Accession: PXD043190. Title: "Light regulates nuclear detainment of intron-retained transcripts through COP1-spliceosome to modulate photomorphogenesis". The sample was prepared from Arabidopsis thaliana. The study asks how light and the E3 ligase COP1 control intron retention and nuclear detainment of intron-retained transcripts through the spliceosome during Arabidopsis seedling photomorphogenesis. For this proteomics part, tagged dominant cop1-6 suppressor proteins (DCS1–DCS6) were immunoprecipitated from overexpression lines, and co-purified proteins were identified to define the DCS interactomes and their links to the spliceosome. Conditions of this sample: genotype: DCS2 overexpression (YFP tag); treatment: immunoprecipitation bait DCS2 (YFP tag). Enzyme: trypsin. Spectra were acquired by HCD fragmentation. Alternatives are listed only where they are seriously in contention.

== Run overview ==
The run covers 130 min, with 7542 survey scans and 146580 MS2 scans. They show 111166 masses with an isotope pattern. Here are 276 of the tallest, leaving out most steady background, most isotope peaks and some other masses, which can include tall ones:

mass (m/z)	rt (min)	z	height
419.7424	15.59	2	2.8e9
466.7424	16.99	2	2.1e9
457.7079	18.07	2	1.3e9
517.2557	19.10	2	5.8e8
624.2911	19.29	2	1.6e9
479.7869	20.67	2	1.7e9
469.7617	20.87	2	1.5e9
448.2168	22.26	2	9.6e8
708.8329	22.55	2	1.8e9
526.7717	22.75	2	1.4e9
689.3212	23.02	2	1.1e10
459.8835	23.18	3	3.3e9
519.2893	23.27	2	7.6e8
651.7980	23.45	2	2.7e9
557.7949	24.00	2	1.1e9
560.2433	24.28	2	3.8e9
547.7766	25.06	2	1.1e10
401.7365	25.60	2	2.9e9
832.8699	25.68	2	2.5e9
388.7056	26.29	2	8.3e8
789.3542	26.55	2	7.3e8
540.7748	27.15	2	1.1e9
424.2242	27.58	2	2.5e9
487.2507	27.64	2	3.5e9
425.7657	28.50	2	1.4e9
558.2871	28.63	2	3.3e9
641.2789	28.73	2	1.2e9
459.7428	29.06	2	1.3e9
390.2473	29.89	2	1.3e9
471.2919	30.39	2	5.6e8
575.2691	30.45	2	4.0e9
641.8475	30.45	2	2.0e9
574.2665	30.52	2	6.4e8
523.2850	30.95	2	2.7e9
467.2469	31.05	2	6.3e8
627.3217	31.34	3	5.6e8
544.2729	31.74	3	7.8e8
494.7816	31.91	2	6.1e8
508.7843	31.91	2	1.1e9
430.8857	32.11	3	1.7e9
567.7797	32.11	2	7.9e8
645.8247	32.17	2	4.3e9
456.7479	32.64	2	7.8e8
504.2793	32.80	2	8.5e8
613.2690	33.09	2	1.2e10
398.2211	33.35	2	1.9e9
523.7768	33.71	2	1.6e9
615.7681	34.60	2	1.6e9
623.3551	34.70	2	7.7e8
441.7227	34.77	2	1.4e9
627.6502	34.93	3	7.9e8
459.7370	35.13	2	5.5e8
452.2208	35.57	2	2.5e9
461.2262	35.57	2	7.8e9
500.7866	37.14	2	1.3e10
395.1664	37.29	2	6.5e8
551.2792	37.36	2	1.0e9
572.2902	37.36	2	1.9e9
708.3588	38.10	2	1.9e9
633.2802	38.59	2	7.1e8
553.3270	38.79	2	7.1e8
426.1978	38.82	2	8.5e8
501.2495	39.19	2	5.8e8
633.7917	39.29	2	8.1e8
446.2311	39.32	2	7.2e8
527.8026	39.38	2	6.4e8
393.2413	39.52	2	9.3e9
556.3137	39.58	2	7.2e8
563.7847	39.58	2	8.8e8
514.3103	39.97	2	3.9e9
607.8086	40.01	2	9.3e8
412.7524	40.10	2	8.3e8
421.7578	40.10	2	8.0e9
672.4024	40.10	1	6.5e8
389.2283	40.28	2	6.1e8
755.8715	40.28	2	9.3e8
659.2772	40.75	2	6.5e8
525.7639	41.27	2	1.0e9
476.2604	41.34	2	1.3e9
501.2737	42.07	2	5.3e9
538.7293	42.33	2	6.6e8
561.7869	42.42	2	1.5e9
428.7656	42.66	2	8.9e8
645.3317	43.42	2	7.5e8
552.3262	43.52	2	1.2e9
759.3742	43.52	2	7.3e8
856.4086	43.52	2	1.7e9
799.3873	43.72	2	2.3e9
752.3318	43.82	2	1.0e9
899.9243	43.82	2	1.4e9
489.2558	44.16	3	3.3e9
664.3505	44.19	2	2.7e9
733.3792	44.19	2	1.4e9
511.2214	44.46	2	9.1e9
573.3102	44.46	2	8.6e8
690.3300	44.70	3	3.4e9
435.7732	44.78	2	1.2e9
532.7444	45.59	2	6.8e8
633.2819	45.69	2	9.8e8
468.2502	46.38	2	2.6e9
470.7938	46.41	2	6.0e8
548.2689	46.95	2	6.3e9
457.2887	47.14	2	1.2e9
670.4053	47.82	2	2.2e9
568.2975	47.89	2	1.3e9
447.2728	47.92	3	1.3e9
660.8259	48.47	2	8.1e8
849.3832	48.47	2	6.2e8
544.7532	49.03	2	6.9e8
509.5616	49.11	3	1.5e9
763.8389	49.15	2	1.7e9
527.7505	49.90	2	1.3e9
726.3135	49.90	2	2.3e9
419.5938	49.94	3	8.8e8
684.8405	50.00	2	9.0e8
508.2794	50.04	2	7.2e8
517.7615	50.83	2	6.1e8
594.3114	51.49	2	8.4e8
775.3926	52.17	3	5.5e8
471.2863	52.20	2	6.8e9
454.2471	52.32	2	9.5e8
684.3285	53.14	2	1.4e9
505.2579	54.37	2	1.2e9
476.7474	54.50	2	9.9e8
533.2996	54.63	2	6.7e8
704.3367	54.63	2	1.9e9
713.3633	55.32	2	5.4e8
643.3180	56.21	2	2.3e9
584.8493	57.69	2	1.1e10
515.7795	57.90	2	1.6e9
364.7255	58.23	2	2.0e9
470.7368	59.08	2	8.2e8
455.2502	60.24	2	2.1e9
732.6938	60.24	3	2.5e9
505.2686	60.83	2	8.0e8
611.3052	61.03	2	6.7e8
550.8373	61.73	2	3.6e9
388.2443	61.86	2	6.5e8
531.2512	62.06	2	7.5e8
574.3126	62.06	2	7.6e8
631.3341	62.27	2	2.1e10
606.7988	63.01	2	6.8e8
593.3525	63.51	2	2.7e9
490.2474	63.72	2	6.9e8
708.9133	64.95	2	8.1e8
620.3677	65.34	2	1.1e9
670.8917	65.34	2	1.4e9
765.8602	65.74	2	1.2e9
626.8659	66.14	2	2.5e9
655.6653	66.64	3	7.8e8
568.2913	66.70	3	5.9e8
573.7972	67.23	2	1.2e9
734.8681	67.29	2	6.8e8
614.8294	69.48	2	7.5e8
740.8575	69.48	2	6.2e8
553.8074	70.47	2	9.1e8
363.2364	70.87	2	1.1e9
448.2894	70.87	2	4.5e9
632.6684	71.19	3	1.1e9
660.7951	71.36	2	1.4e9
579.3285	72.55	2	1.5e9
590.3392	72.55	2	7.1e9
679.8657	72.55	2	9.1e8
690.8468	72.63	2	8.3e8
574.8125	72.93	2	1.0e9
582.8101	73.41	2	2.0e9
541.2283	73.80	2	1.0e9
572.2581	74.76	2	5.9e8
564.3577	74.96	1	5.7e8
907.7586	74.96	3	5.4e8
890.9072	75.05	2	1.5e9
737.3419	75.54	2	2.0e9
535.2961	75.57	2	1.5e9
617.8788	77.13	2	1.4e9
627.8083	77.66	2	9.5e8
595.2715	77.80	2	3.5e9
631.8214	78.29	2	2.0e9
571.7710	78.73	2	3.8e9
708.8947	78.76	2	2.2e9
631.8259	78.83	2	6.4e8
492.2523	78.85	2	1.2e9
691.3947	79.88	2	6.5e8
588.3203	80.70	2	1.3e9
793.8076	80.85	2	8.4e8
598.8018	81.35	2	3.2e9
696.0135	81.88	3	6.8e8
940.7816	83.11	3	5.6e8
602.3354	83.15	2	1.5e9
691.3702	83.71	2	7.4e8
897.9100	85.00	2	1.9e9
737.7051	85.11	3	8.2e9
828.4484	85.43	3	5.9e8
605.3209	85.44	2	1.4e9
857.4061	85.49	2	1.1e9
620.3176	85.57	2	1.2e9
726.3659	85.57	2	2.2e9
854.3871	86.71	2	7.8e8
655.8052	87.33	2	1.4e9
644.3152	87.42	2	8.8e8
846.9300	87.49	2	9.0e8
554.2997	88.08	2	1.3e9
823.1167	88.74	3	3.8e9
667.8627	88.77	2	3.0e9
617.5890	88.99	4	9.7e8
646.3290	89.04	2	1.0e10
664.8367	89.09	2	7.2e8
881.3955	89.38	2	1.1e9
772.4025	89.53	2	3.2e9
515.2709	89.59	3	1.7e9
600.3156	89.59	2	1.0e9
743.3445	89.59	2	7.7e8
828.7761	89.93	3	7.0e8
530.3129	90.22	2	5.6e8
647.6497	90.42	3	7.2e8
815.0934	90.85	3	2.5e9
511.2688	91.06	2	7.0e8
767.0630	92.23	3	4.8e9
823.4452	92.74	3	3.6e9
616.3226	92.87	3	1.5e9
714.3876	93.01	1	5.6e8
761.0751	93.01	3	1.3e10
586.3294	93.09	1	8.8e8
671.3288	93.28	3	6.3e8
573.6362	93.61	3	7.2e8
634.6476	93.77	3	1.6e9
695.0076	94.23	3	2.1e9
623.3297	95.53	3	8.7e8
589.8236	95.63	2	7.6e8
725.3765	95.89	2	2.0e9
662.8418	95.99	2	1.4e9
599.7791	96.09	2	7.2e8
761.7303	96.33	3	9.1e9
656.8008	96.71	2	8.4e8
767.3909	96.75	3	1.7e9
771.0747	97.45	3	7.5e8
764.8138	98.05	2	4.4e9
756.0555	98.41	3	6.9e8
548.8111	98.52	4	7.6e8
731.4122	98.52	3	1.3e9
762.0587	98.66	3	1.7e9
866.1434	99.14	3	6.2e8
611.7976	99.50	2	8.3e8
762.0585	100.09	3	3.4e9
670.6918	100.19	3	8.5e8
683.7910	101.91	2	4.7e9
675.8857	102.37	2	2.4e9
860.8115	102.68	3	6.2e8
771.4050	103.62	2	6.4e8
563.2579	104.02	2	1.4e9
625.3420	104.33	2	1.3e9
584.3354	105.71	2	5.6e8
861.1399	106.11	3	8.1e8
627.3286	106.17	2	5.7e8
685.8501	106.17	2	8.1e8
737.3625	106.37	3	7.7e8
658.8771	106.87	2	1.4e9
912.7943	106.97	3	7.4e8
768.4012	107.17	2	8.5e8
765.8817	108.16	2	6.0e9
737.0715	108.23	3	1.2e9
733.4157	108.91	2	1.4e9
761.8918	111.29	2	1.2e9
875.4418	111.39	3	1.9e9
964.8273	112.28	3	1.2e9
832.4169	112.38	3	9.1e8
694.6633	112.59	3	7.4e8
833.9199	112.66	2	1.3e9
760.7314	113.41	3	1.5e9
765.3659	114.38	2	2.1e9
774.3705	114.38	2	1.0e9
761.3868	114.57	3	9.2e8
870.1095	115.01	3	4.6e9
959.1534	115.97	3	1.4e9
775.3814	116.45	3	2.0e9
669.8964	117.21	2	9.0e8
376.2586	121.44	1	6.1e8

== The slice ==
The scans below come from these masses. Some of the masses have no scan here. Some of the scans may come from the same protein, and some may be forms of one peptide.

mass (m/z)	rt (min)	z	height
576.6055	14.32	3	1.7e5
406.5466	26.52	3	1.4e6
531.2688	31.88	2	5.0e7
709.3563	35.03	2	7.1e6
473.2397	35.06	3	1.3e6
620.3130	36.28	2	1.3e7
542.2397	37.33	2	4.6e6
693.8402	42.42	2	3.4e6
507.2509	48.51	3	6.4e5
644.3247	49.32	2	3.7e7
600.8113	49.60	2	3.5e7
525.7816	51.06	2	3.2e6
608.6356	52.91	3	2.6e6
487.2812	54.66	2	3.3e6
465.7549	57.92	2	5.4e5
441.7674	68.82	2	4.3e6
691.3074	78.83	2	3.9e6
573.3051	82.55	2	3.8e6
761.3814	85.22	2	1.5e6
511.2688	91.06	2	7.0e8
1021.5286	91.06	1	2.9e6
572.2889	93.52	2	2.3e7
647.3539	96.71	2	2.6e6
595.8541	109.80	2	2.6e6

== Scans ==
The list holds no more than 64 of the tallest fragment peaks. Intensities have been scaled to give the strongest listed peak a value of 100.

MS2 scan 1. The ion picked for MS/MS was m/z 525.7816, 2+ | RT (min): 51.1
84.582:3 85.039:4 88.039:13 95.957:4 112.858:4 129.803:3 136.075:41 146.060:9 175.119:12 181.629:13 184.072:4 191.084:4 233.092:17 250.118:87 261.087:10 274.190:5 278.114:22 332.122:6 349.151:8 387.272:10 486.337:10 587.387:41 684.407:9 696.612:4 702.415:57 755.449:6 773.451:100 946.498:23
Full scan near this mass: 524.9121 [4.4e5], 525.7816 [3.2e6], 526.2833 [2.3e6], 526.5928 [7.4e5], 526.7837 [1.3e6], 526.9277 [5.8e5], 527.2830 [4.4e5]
Shortlist:
  NYADTVLVR	almost certain
Peak annotations:
y1 +R: 175.119
y2 +V: 274.190
y3 +L: 387.272
y4 +V: 486.337
y5 +T: 587.387
y6 +D: 702.415
y7 +A: 773.451
b2 +NY: 278.114
b3 +A: 349.151
y6-H2O: 684.407
b2-NH3: 261.087
b3-NH3: 332.122
a2: 250.118
Imm-D: 88.039
Imm-Y: 136.075

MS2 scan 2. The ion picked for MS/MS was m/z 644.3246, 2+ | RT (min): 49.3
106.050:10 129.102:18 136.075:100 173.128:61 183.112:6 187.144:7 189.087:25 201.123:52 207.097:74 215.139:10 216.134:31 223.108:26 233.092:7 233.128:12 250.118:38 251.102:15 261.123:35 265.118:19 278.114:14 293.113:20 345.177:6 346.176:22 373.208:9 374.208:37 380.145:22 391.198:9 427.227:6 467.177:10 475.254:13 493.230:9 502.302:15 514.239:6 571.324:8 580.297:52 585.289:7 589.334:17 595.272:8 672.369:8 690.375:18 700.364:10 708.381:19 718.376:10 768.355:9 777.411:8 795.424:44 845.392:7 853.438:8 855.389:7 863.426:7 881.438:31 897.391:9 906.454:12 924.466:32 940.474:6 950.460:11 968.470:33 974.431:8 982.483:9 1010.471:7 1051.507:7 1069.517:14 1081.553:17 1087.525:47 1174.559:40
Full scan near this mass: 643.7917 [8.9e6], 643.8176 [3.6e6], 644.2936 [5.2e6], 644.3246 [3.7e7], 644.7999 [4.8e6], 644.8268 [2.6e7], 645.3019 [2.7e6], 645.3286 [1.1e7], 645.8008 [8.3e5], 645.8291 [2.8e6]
Shortlist:
  ISYESKPYITS	almost certain
Peak annotations:
y1 +S: 106.050
y2 +T: 207.097
y5 +PYI: 580.297
y7 +SK: 795.424
y8 +E: 924.466
y9 +Y: 1087.525
y10 +S: 1174.559
b2 +IS: 201.123
b4 +YE: 493.230
b8: 968.470
b9 +I: 1081.553
y2-H2O: 189.087
y6-H2O: 690.375
y7-H2O: 777.411
y8-H2O: 906.454
y9-H2O: 1069.517
b2-H2O: 183.112
b3-H2O: 346.176
b8-H2O: 950.460
a2: 173.128
a8: 940.474
IT-CO internal: 187.144
IT internal: 215.139
SK internal: 216.134
SY-CO internal: 223.108
SY-H2O internal: 233.092
PY-CO internal: 233.128
SY internal: 251.102
PY internal: 261.123
YE-CO internal: 265.118
YE internal: 293.113
ESK internal: 345.177
PYI internal: 374.208
SYE internal: 380.145
SYES internal: 467.177
PYIT internal: 475.254
KPYI internal: 502.302
Imm-Y: 136.075

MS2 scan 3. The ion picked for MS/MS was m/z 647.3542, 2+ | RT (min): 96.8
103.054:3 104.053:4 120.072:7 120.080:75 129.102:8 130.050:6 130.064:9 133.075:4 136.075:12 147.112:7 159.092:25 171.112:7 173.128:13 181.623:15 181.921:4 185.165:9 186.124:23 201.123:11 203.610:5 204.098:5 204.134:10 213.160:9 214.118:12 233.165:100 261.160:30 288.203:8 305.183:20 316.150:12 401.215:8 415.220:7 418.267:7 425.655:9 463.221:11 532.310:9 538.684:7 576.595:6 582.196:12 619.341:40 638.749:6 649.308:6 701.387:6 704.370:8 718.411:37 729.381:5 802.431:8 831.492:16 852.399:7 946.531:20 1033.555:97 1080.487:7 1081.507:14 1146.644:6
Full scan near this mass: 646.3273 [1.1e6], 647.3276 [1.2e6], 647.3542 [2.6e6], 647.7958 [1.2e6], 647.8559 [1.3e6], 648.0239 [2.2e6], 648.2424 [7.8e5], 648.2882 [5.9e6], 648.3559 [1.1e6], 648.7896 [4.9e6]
Shortlist:
  FLSDLVSNITGK	almost certain
Peak annotations:
y1 +K: 147.112
y2 +G: 204.134
y3 +T: 305.183
y4 +I: 418.267
y5 +N: 532.310
y6 +S: 619.341
y7 +V: 718.411
y8 +L: 831.492
y9 +D: 946.531
y10 +S: 1033.555
y11 +L: 1146.644
b2 +FL: 261.160
b4 +SD: 463.221
y1-H2O: 129.102
y2-H2O: 186.124
y7-NH3: 701.387
a2: 233.165
LS-CO internal: 173.128
LV-CO internal: 185.165
LS internal: 201.123
LV internal: 213.160
LSD internal: 316.150
SDLV internal: 415.220
Imm-F: 120.080

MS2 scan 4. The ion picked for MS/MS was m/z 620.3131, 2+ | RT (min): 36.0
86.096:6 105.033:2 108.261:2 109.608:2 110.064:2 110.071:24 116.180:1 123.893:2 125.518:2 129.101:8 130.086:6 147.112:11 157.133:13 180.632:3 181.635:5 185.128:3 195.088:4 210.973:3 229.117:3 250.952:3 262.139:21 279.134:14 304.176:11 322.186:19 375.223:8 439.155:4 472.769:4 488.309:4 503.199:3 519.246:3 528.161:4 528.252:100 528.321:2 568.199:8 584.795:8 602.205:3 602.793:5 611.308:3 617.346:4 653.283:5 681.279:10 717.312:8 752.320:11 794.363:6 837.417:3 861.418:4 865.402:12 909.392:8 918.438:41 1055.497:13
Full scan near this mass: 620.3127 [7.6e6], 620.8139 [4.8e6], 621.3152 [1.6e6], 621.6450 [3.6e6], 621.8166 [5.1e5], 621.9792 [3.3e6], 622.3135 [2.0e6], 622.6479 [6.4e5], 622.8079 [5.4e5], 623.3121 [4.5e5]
Shortlist:
  AIHGEDELLDK	almost certain
Peak annotations:
y1 +K: 147.112
y2 +D: 262.139
y3 +L: 375.223
y4 +L: 488.309
y5 +E: 617.346
y7 +ED: 861.418
y8 +G: 918.438
y9 +H: 1055.497
y9++: 528.252
y10++ +I: 584.795
b2 +AI: 185.128
b3 +H: 322.186
b7: 752.320
b8 +L: 865.402
y1-H2O: 129.101
y1-NH3: 130.086
y9-H2O++: 519.246
b3-H2O: 304.176
a2: 157.133
prec-H2O++: 611.308
HG internal: 195.088
LD internal: 229.117
HGED internal: 439.155
Imm-L/I: 86.096
Imm-H: 110.071

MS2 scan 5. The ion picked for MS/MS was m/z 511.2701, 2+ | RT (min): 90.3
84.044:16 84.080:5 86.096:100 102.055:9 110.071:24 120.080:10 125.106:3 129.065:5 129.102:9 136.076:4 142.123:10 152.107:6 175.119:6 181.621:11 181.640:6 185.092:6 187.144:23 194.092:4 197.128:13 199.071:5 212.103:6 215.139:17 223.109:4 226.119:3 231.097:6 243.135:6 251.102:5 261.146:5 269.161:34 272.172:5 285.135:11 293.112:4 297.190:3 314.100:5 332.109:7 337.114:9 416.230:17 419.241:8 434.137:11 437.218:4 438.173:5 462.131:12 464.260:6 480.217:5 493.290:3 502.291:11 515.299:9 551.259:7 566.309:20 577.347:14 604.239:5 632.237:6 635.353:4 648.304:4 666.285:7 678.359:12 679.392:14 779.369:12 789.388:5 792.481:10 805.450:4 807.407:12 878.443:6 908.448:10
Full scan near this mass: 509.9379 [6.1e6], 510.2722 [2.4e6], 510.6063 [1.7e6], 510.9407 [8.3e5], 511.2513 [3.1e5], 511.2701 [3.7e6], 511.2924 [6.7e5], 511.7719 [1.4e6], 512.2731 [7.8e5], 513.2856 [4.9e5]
Shortlist:
  LTEYVFHL	almost certain
Peak annotations:
y2 +HL: 269.161
y3 +F: 416.230
y4 +V: 515.299
y5 +Y: 678.359
y6 +E: 807.407
y7 +T: 908.448
b2 +LT: 215.139
y6-H2O: 789.388
b2-H2O: 197.128
a2: 187.144
TE internal: 231.097
FH internal: 285.135
EY internal: 293.112
Imm-E-H2O: 84.044
Imm-L/I: 86.096
Imm-E: 102.055
Imm-H: 110.071
Imm-F: 120.080
Imm-Y: 136.076

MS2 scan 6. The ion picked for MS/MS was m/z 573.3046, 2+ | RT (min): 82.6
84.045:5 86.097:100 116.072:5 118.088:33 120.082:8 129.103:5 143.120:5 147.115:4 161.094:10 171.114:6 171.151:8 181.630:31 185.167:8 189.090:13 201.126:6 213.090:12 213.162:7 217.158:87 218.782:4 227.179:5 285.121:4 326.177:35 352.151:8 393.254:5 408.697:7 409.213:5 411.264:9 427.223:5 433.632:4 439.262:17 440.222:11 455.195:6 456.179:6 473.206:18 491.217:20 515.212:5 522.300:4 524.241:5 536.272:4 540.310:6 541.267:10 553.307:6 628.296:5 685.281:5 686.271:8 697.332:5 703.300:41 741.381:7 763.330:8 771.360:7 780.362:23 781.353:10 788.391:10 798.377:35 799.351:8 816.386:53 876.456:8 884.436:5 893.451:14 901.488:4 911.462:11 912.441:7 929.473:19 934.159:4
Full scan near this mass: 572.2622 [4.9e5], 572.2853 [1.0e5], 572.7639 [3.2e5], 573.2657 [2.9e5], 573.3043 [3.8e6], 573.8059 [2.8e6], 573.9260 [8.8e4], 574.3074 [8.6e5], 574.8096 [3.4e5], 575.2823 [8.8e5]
Shortlist:
  TSSTNPDLIVV	almost certain
Peak annotations:
y1 +V: 118.088
y2 +V: 217.158
b2 +TS: 189.090
b5 +STN: 491.217
b7 +PD: 703.300
b8 +L: 816.386
b9 +I: 929.473
b5-H2O: 473.206
b7-NH3: 686.271
b8-H2O: 798.377
b9-H2O: 911.462
b9-NH3: 912.441
a2: 161.094
a8: 788.391
IV-CO internal: 185.167
PD internal: 213.090
IV internal: 213.162
LI internal: 227.179
PDL internal: 326.177
PDLI internal: 439.262
NPDL internal: 440.222
Imm-L/I: 86.097

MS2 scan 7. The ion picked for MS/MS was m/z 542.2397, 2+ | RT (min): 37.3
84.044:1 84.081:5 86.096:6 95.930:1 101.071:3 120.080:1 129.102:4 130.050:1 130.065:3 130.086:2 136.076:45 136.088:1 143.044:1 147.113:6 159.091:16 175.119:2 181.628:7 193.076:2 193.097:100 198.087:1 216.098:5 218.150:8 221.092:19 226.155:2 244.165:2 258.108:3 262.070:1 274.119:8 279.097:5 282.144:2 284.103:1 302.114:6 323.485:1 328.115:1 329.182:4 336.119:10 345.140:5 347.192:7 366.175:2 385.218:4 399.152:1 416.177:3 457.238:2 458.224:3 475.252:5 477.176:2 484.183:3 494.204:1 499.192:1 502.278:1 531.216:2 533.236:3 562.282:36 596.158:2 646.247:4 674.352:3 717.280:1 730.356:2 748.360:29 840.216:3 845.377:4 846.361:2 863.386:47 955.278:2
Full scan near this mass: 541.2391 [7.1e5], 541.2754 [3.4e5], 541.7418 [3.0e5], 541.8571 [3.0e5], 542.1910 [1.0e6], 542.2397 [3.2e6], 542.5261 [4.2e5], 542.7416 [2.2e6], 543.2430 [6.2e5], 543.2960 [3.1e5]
Shortlist:
  GYDWSQEAK	almost certain
Peak annotations:
y1 +K: 147.113
y2 +A: 218.150
y3 +E: 347.192
y4 +Q: 475.252
y5 +S: 562.282
y6 +W: 748.360
y7 +D: 863.386
b2 +GY: 221.092
b3 +D: 336.119
y1-H2O: 129.102
y1-NH3: 130.086
y3-H2O: 329.182
y4-H2O: 457.238
y4-NH3: 458.224
y6-H2O: 730.356
y6-NH3++: 366.175
y7-H2O: 845.377
y7-NH3: 846.361
a2: 193.097
prec-H2O++: 533.236
SQ-H2O internal: 198.087
SQ internal: 216.098
QE internal: 258.108
WS internal: 274.119
YD internal: 279.097
DW internal: 302.114
SQE internal: 345.140
SQEA internal: 416.177
WSQE internal: 531.216
Imm-E-H2O: 84.044
Imm-K-NH3: 84.081
Imm-Q: 101.071
Imm-Y: 136.076
Imm-W: 159.091

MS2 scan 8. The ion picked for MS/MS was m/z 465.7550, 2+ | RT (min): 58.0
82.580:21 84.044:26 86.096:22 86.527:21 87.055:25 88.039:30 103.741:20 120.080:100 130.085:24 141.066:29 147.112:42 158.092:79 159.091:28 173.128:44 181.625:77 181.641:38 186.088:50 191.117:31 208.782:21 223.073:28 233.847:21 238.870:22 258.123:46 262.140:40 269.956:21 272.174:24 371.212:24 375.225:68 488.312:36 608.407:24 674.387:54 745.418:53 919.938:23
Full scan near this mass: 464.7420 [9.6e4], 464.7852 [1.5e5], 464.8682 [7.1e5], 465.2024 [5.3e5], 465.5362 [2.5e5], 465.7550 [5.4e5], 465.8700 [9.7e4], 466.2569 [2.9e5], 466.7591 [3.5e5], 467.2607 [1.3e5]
Shortlist:
  NAAWILDK	almost certain
Peak annotations:
y1 +K: 147.112
y2 +D: 262.140
y3 +L: 375.225
y4 +I: 488.312
y5 +W: 674.387
y6 +A: 745.418
b2 +NA: 186.088
y1-NH3: 130.085
a1: 87.055
a2: 158.092
AW internal: 258.123
Imm-L/I: 86.096
Imm-D: 88.039
Imm-W: 159.091

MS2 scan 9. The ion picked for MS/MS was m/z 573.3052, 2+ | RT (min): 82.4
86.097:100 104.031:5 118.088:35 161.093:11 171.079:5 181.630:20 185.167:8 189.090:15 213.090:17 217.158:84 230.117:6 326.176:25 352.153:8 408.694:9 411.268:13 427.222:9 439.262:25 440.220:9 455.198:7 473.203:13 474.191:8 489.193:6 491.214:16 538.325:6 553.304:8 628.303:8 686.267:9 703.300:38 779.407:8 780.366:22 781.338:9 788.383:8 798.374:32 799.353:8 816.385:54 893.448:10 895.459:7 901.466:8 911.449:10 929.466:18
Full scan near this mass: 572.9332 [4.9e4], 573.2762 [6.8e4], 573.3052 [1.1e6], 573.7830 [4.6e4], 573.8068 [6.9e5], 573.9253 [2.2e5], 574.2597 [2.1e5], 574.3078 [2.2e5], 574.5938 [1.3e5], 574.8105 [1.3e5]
Same precursor as scan 6 and at about the same time. Shared peaks include scan 6's b2, b5, b7, b8, b9, y1 and y2.
Shortlist:
  TSSTNPDLIVV	almost certain
Peak annotations:
y1 +V: 118.088
y2 +V: 217.158
b2 +TS: 189.090
b5 +STN: 491.214
b7 +PD: 703.300
b8 +L: 816.385
b9 +I: 929.466
b2-H2O: 171.079
b5-H2O: 473.203
b5-NH3: 474.191
b7-NH3: 686.267
b8-H2O: 798.374
b8-NH3: 799.353
a2: 161.093
PD internal: 213.090
PDL internal: 326.176
PDLI internal: 439.262
NPDL internal: 440.220
Imm-L/I: 86.097

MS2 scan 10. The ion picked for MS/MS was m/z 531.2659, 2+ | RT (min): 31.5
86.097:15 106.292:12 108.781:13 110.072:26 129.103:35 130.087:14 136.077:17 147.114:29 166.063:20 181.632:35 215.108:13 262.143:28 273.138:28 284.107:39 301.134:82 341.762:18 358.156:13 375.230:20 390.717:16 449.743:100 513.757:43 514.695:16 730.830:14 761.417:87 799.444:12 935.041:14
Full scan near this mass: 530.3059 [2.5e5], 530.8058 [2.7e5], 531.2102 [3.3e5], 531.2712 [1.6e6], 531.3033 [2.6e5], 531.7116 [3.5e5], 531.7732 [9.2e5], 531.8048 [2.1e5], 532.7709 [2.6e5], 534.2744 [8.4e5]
Shortlist:
  YHGLTDIDK	almost certain
Peak annotations:
y1 +K: 147.114
y2 +D: 262.143
y3 +I: 375.230
y7: 761.417
y8++ +H: 449.743
b2 +YH: 301.134
b3 +G: 358.156
y1-H2O: 129.103
y1-NH3: 130.087
a2: 273.138
Imm-L/I: 86.097
Imm-H: 110.072
Imm-Y: 136.077

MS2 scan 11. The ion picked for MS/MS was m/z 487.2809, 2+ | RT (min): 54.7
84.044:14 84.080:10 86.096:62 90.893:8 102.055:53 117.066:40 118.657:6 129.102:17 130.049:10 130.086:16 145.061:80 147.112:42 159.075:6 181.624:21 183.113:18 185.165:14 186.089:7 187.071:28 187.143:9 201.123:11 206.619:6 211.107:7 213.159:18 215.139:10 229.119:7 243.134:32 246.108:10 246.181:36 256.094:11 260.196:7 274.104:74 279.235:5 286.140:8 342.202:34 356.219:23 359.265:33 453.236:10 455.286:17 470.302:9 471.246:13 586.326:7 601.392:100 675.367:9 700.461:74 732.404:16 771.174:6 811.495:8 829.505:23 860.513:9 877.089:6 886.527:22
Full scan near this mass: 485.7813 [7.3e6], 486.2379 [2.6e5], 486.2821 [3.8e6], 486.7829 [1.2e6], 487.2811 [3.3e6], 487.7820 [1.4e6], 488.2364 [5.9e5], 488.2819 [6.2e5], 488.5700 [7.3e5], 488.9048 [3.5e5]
Shortlist:
  SGEVLEIVK	almost certain
Peak annotations:
y1 +K: 147.112
y2 +V: 246.181
y3 +I: 359.265
y5 +LE: 601.392
y6 +V: 700.461
y7 +E: 829.505
y8 +G: 886.527
b2 +SG: 145.061
b3 +E: 274.104
y1-H2O: 129.102
y1-NH3: 130.086
y4-H2O: 470.302
y7-H2O: 811.495
b3-H2O: 256.094
a2: 117.066
a3: 246.108
GE-CO internal: 159.075
VL-CO internal: 185.165
GE internal: 187.071
EV-CO internal: 201.123
EV-H2O internal: 211.107
VL internal: 213.159
LE-CO internal: 215.139
EV internal: 229.119
LE internal: 243.134
GEV internal: 286.140
EVL internal: 342.202
LEI internal: 356.219
VLEI internal: 455.286
EVLE internal: 471.246
Imm-E-H2O: 84.044
Imm-K-NH3: 84.080
Imm-L/I: 86.096
Imm-E: 102.055

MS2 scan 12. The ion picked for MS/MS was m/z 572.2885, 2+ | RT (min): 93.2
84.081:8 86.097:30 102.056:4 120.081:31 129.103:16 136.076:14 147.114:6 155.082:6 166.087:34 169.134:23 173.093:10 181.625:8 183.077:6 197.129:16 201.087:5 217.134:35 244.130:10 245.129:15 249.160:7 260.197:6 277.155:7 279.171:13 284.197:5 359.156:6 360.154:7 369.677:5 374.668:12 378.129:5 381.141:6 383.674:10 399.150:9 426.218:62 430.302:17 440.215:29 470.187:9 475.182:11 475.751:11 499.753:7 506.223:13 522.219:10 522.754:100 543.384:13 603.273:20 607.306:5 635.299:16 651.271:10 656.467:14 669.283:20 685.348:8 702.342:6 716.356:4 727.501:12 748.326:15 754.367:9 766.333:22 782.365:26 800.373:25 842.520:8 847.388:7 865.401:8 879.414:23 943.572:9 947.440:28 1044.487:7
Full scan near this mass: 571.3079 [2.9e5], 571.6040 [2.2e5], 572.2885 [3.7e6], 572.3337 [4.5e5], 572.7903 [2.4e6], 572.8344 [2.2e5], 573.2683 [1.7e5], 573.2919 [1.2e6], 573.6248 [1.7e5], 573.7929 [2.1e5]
Shortlist:
  VPFDDKYLF	almost certain
Peak annotations:
y1 +F: 166.087
y2 +L: 279.171
y5 +DKY: 685.348
y6 +D: 800.373
y7 +F: 947.440
y8 +P: 1044.487
y8++: 522.754
b2 +VP: 197.129
b6: 702.342
b7 +Y: 865.401
y4-NH3++: 277.155
y6-H2O: 782.365
b7-H2O: 847.388
a2: 169.134
DDK internal: 359.156
PFD internal: 360.154
FDD internal: 378.129
PFDD internal: 475.182
FDDK internal: 506.223
DDKY internal: 522.219
PFDDK internal: 603.273
PFDDKY internal: 766.333
Imm-K-NH3: 84.081
Imm-L/I: 86.097
Imm-F: 120.081
Imm-Y: 136.076

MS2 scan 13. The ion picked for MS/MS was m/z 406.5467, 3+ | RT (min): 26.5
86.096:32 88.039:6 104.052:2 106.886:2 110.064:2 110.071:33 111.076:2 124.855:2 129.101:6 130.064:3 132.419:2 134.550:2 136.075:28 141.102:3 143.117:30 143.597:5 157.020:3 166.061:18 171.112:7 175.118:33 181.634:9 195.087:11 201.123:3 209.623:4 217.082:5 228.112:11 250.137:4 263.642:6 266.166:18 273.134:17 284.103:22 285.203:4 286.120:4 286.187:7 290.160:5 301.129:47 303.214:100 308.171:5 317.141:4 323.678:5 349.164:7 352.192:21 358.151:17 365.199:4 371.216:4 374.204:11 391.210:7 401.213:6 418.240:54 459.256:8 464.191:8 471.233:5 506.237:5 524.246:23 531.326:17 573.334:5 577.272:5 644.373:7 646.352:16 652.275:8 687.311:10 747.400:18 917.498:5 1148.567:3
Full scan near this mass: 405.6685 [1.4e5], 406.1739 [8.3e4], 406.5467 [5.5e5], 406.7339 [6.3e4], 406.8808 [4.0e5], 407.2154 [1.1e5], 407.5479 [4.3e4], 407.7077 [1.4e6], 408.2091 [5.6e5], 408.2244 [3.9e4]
Against scan 10, this peptide measures about 156.10 Da heavier. The peaks in common include scan 10's b2 and b3. Shifted by that mass: scan 10's y1 to 303.214 (y2 here), y2 to 418.240 (y3 here), y3 to 531.326 (y4 here), y7 to 917.498 (y8 here).
Shortlist:
  YHGLTDIDKR	almost certain
Peak annotations:
y1 +R: 175.118
y2 +K: 303.214
y3 +D: 418.240
y3++: 209.623
y4 +I: 531.326
y4++: 266.166
y5 +D: 646.352
y5++: 323.678
y6 +T: 747.400
y6++: 374.204
y8 +GL: 917.498
y8++: 459.256
y9+++ +H: 352.192
b2 +YH: 301.129
b3 +G: 358.151
b4 +L: 471.233
b6 +TD: 687.311
y2-H2O: 285.203
y2-NH3: 286.187
y2-NH3++: 143.597
y3-NH3: 401.213
y6-H2O++: 365.199
a2: 273.134
GL-CO internal: 143.117
GL internal: 171.112
HG internal: 195.087
TD internal: 217.082
HGL internal: 308.171
Imm-L/I: 86.096
Imm-D: 88.039
Imm-H: 110.071
Imm-Y: 136.075

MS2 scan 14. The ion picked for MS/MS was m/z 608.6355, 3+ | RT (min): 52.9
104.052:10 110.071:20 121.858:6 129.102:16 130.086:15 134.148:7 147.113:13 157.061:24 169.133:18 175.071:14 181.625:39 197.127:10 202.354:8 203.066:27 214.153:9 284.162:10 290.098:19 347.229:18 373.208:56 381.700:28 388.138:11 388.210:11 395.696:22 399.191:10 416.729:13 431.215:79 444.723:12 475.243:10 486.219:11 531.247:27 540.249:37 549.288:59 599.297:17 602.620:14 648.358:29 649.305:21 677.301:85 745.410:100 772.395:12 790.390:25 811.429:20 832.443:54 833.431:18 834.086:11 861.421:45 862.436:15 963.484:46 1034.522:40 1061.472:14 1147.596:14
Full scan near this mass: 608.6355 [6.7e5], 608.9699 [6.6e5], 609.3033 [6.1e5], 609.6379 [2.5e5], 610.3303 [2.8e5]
Shortlist:
  SDSIHHIAMSPVSDSLK	almost certain
Peak annotations:
y1 +K: 147.113
y3 +SL: 347.229
y5 +SD: 549.288
y6 +V: 648.358
y7 +P: 745.410
y7++: 373.208
y8 +S: 832.443
y8++: 416.729
y9 +M: 963.484
y10 +A: 1034.522
y11 +I: 1147.596
y15++: 811.429
b2 +SD: 203.066
b3 +S: 290.098
b6 +IHH: 677.301
b7 +I: 790.390
b7++: 395.696
b8 +A: 861.421
b8++: 431.215
y1-H2O: 129.102
y1-NH3: 130.086
b10-H2O++: 531.247
a2: 175.071
a6: 649.305
a8: 833.431
PV-CO internal: 169.133
PV internal: 197.127
SPV internal: 284.162
IHH internal: 388.210
PVSD internal: 399.191
SIHH internal: 475.243
PVSDS internal: 486.219
Imm-M: 104.052
Imm-H: 110.071

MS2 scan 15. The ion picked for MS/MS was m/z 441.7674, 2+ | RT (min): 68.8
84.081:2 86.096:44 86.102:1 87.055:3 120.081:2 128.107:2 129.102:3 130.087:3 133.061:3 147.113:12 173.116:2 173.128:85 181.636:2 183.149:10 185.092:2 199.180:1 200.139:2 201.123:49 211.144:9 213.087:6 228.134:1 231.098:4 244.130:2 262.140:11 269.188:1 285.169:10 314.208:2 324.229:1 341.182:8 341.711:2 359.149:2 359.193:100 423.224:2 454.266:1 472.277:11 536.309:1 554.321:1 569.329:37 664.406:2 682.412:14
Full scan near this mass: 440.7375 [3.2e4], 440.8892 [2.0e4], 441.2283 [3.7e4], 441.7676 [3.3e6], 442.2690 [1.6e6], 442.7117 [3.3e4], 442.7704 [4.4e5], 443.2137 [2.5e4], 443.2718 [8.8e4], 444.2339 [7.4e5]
Shortlist:
  SLLPLPDK	almost certain
Peak annotations:
y1 +K: 147.113
y2 +D: 262.140
y3 +P: 359.193
y4 +L: 472.277
y5 +P: 569.329
y5++: 285.169
y6 +L: 682.412
y6++: 341.711
b2 +SL: 201.123
b3 +L: 314.208
y1-H2O: 129.102
y1-NH3: 130.087
y2-H2O: 244.130
y3-H2O: 341.182
y4-H2O: 454.266
y6-H2O: 664.406
a2: 173.128
LP-CO internal: 183.149
PD-CO internal: 185.092
LP internal: 211.144
PD internal: 213.087
LLP internal: 324.229
PLPD internal: 423.224
Imm-K-NH3: 84.081
Imm-L/I: 86.096

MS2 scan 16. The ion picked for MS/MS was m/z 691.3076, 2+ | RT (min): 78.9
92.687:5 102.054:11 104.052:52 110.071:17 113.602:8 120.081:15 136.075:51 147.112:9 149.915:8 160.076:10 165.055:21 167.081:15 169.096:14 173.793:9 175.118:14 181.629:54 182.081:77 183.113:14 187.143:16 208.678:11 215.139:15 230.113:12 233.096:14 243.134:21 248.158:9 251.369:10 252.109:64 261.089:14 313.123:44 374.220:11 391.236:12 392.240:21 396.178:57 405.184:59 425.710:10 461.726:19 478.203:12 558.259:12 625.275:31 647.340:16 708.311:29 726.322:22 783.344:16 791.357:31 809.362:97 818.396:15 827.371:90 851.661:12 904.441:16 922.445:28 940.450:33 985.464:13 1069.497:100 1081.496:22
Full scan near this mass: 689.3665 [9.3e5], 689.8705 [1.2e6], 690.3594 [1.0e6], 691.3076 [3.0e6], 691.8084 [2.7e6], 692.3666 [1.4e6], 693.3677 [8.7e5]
Shortlist:
  HNPEFTTIEMY	almost certain
Peak annotations:
y1 +Y: 182.081
y2 +M: 313.123
b2 +HN: 252.109
b4 +PE: 478.203
b5 +F: 625.275
b6 +T: 726.322
b7 +T: 827.371
b8 +I: 940.450
b9 +E: 1069.497
b6-H2O: 708.311
b7-H2O: 809.362
b7-H2O++: 405.184
b8-H2O: 922.445
b8-H2O++: 461.726
TI-CO internal: 187.143
TI internal: 215.139
EM-CO internal: 233.096
IE internal: 243.134
EM internal: 261.089
Imm-E: 102.054
Imm-M: 104.052
Imm-H: 110.071
Imm-F: 120.081
Imm-Y: 136.075

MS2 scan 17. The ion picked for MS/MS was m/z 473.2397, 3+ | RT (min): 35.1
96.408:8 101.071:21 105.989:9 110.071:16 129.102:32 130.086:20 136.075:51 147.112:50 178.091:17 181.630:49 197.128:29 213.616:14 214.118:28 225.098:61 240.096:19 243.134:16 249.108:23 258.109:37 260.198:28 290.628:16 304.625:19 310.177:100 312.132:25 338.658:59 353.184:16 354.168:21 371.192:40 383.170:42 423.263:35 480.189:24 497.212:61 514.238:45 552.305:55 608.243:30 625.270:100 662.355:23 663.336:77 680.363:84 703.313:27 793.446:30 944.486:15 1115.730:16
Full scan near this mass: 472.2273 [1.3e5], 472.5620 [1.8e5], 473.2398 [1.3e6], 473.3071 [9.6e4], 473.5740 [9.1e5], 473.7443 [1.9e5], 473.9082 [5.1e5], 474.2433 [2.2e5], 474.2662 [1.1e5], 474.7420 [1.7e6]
Shortlist:
  SHSANQLQEIYK	almost certain
Peak annotations:
y1 +K: 147.112
y2 +Y: 310.177
y3 +I: 423.263
y4 +E: 552.305
y5 +Q: 680.363
y6 +L: 793.446
b2 +SH: 225.098
b3 +S: 312.132
b4 +A: 383.170
b5 +N: 497.212
b5++: 249.108
b6 +Q: 625.270
y1-H2O: 129.102
y1-NH3: 130.086
y5-H2O: 662.355
y5-NH3: 663.336
b5-NH3: 480.189
b6-NH3: 608.243
b6-NH3++: 304.625
QE-H2O internal: 240.096
EI internal: 243.134
QE internal: 258.109
LQE-H2O internal: 353.184
LQE internal: 371.192
Imm-Q: 101.071
Imm-H: 110.071
Imm-Y: 136.075

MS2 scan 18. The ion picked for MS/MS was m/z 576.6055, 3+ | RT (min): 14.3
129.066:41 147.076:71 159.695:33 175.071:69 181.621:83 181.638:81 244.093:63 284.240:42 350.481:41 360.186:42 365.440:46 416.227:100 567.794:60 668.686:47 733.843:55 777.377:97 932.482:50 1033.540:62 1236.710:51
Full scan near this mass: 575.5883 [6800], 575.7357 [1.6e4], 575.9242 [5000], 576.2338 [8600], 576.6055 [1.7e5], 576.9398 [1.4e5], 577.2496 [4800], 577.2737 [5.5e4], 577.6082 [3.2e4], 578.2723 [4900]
Shortlist:
  SSSSSSATTAETSKPSGR	highly likely
Peak annotations:
y4: 416.227
y9: 932.482
y10 +T: 1033.540
y11++ +T: 567.794
y16++: 777.377
b2 +SS: 175.071
b3-H2O: 244.093
a2: 147.076

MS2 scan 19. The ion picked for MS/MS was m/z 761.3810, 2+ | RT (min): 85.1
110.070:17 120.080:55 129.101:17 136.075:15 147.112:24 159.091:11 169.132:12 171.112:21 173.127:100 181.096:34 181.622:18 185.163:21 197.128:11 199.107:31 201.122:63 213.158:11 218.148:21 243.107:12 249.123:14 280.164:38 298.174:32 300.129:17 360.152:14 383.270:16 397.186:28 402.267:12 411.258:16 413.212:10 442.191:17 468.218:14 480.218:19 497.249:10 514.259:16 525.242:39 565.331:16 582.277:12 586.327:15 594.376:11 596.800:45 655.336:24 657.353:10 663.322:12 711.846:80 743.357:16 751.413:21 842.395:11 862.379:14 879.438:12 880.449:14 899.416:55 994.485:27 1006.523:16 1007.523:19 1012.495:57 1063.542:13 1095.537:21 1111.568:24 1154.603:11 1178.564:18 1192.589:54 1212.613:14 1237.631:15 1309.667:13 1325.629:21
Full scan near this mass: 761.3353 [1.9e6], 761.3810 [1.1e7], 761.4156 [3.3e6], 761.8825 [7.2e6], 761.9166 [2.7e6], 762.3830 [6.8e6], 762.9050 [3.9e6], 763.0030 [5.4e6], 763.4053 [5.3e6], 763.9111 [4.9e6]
Against scan 12, this peptide measures about 378.18 Da heavier. The peaks in common include scan 12's b2. Shifted by that mass, divided by the ion's charge: that scan's y2 to 657.353 (y5 here), y5 to 1063.542 (y8 here), y6 to 1178.564 (y9 here), y7 to 1325.629 (y10 here), y8++ to 711.846 (y11++ here).
Shortlist:
  VPFDDKYLFSYK	almost certain
Peak annotations:
y1 +K: 147.112
y5: 657.353
y8 +DKY: 1063.542
y9 +D: 1178.564
y10 +F: 1325.629
y10++: 663.322
y11++ +P: 711.846
b2 +VP: 197.128
y1-H2O: 129.101
a2: 169.132
Imm-F: 120.080
Imm-Y: 136.075

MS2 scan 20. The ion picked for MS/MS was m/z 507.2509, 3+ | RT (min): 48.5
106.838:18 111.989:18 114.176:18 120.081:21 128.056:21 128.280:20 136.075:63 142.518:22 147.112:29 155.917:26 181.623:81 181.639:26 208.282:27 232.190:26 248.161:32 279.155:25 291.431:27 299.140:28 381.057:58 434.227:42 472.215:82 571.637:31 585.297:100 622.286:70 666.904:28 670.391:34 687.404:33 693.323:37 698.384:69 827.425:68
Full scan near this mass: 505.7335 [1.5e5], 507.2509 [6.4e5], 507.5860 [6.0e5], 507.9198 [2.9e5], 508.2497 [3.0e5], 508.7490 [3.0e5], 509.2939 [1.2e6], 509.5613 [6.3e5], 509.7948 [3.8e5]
Shortlist:
  ARDELLEAGMADTK	almost certain
Peak annotations:
y1 +K: 147.112
y2 +T: 248.161
y4 +AD: 434.227
y6 +GM: 622.286
y7 +A: 693.323
b4: 472.215
b5 +L: 585.297
b6 +L: 698.384
b7 +E: 827.425
a6: 670.391

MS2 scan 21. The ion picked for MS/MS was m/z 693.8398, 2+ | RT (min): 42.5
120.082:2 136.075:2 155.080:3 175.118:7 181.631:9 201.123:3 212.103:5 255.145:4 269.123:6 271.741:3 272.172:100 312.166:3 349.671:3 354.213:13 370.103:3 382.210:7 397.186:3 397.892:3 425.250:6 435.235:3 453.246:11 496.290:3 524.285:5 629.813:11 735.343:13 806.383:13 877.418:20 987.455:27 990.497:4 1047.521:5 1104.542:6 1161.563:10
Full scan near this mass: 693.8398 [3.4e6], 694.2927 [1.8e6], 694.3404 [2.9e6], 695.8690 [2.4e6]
Shortlist:
  GAPGGGLAAGYQDPR	almost certain
Peak annotations:
y1 +R: 175.118
y2 +P: 272.172
y6: 735.343
y7 +A: 806.383
y8 +A: 877.418
y9 +L: 990.497
y10 +G: 1047.521
y11 +G: 1104.542
y12 +G: 1161.563
y13++ +P: 629.813
b6: 397.186
y2-NH3: 255.145
PG internal: 155.080
PGG internal: 212.103
PGGG internal: 269.123
PGGGL internal: 382.210
PGGGLA internal: 453.246
Imm-Y: 136.075

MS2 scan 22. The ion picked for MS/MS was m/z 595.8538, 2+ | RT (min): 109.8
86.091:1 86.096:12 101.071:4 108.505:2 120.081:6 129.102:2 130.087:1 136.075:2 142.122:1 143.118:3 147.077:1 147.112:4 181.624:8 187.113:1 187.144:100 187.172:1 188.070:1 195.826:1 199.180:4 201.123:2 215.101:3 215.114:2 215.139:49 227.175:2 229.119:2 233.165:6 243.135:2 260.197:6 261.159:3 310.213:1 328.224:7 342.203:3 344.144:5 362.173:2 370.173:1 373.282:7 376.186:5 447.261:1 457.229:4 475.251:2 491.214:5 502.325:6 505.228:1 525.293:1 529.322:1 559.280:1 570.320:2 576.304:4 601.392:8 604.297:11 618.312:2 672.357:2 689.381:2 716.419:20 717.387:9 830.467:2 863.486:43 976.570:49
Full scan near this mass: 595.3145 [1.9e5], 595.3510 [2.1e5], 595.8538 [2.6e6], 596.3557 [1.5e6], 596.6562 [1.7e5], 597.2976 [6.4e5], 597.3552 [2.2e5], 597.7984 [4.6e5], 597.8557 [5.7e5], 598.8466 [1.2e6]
Shortlist:
  TLLFDVELLK	almost certain
Peak annotations:
y1 +K: 147.112
y2 +L: 260.197
y3 +L: 373.282
y4 +E: 502.325
y5 +V: 601.392
y6 +D: 716.419
y7 +F: 863.486
y8 +L: 976.570
b2 +TL: 215.139
b3 +L: 328.224
b6 +FDV: 689.381
y1-H2O: 129.102
y1-NH3: 130.087
b3-H2O: 310.213
a2: 187.144
LL-CO internal: 199.180
VE-CO internal: 201.123
DV internal: 215.101
LL internal: 227.175
VE internal: 229.119
LF-CO internal: 233.165
EL internal: 243.135
LF internal: 261.159
VEL internal: 342.203
DVE internal: 344.144
FDV internal: 362.173
LFD internal: 376.186
DVEL internal: 457.229
FDVE internal: 491.214
Imm-L/I: 86.096
Imm-F: 120.081

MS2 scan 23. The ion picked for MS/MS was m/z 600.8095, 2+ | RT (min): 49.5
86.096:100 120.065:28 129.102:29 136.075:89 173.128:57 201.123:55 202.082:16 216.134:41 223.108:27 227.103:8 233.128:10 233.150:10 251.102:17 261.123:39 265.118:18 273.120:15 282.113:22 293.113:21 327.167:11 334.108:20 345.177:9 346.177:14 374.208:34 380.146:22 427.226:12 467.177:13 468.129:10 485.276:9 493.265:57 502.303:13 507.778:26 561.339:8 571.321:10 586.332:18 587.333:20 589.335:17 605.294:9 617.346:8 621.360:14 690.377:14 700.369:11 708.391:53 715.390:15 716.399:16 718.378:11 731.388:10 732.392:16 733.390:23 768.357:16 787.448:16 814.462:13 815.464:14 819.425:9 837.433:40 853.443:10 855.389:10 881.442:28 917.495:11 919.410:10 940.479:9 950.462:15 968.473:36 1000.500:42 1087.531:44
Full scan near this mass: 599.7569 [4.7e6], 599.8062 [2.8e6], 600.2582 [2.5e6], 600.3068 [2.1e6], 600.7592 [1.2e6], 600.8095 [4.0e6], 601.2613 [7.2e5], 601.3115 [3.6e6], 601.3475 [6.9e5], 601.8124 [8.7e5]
Against scan 2, this peptide measures about 87.03 Da lighter. Shared peaks include scan 2's b2 and b8. Moved by the same mass: scan 2's y2 to 120.065 (y1 here), y5 to 493.265 (y4 here), y7 to 708.391 (y6 here), y8 to 837.433 (y7 here), y9 to 1000.500 (y8 here).
Shortlist:
  ISYESKPYIT	almost certain
Peak annotations:
y1 +T: 120.065
y2 +I: 233.150
y4 +PY: 493.265
y5 +K: 621.360
y6 +S: 708.391
y7 +E: 837.433
y8 +Y: 1000.500
y9 +S: 1087.531
b2 +IS: 201.123
b8: 968.473
y6-H2O: 690.377
y7-H2O: 819.425
b3-H2O: 346.177
b8-H2O: 950.462
a2: 173.128
a8: 940.479
SK internal: 216.134
SY-CO internal: 223.108
PY-CO internal: 233.128
SY internal: 251.102
PY internal: 261.123
YE-CO internal: 265.118
YE internal: 293.113
ESK-H2O internal: 327.167
ESK internal: 345.177
PYI internal: 374.208
SYE internal: 380.146
SYES internal: 467.177
KPYI internal: 502.303
Imm-L/I: 86.096
Imm-Y: 136.075

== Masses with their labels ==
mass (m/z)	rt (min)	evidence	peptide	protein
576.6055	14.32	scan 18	SSSSSSATTAETSKPSGR	OVA5
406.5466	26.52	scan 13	YHGLTDIDKR	OVA5
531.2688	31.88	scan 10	YHGLTDIDK	OVA5
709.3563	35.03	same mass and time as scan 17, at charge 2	SHSANQLQEIYK	OVA5
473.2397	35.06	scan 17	SHSANQLQEIYK	OVA5
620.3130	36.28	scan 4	AIHGEDELLDK	hypothetical protein (A0A7G2E0W2)
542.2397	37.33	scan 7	GYDWSQEAK	CSN8
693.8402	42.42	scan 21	GAPGGGLAAGYQDPR	ECT2
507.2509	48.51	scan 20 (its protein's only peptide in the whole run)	ARDELLEAGMADTK	VTI11 (rests on one peptide)
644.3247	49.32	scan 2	ISYESKPYITS	hypothetical protein (A0A7G2E0W2)
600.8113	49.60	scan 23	ISYESKPYIT	hypothetical protein (A0A7G2E0W2)
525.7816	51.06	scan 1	NYADTVLVR	HRD3A
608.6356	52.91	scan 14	SDSIHHIAMSPVSDSLK	hypothetical protein (A0A384KMG1)
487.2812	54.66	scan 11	SGEVLEIVK	hypothetical protein (A0A7G2F1J5)
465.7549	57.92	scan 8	NAAWILDK	HRD3A
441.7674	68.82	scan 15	SLLPLPDK	OVA5
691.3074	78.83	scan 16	HNPEFTTIEMY	OVA5
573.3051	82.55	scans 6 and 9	TSSTNPDLIVV	hypothetical protein (A0A7G2E0W2)
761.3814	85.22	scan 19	VPFDDKYLFSYK	hypothetical protein (A0A7G2E0W2)
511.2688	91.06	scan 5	LTEYVFHL	CSN8
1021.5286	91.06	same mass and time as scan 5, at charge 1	LTEYVFHL	CSN8
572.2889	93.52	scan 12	VPFDDKYLF	hypothetical protein (A0A7G2E0W2)
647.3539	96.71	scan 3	FLSDLVSNITGK	hypothetical protein (A0A384KMG1)
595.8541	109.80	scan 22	TLLFDVELLK	FKBP19

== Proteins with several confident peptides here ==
- Scans 1 and 8: 2 peptides of ERAD-associated E3 ubiquitin-protein ligase component HRD3A (HRD3A, Q9LM25). These scans cover residues 461-468 and 593-601 of its 678 residues.
- Scans 2, 4, 6, 9, 12, 19 and 23: 6 peptides of hypothetical protein (AT9943_LOCUS3214, A0A7G2E0W2). These scans cover residues 154-164, 234-244, 341-351 and 396-407 of its 516 residues.
- Scans 3 and 14: 2 peptides of hypothetical protein (At3g20680, A0A384KMG1). These scans cover residues 169-185 and 326-337 of its 338 residues.
- Scans 5 and 7: 2 peptides of COP9 signalosome complex subunit 8 (CSN8, P43255). These scans cover residues 100-108 and 188-195 of its 197 residues.
- Scans 10, 13, 15, 16, 17 and 18: 6 peptides of Lysine--tRNA ligase, chloroplastic/mitochondrial (OVA5, Q9LJE2). These scans cover residues 50-67, 110-121, 217-234 and 339-349 of its 602 residues.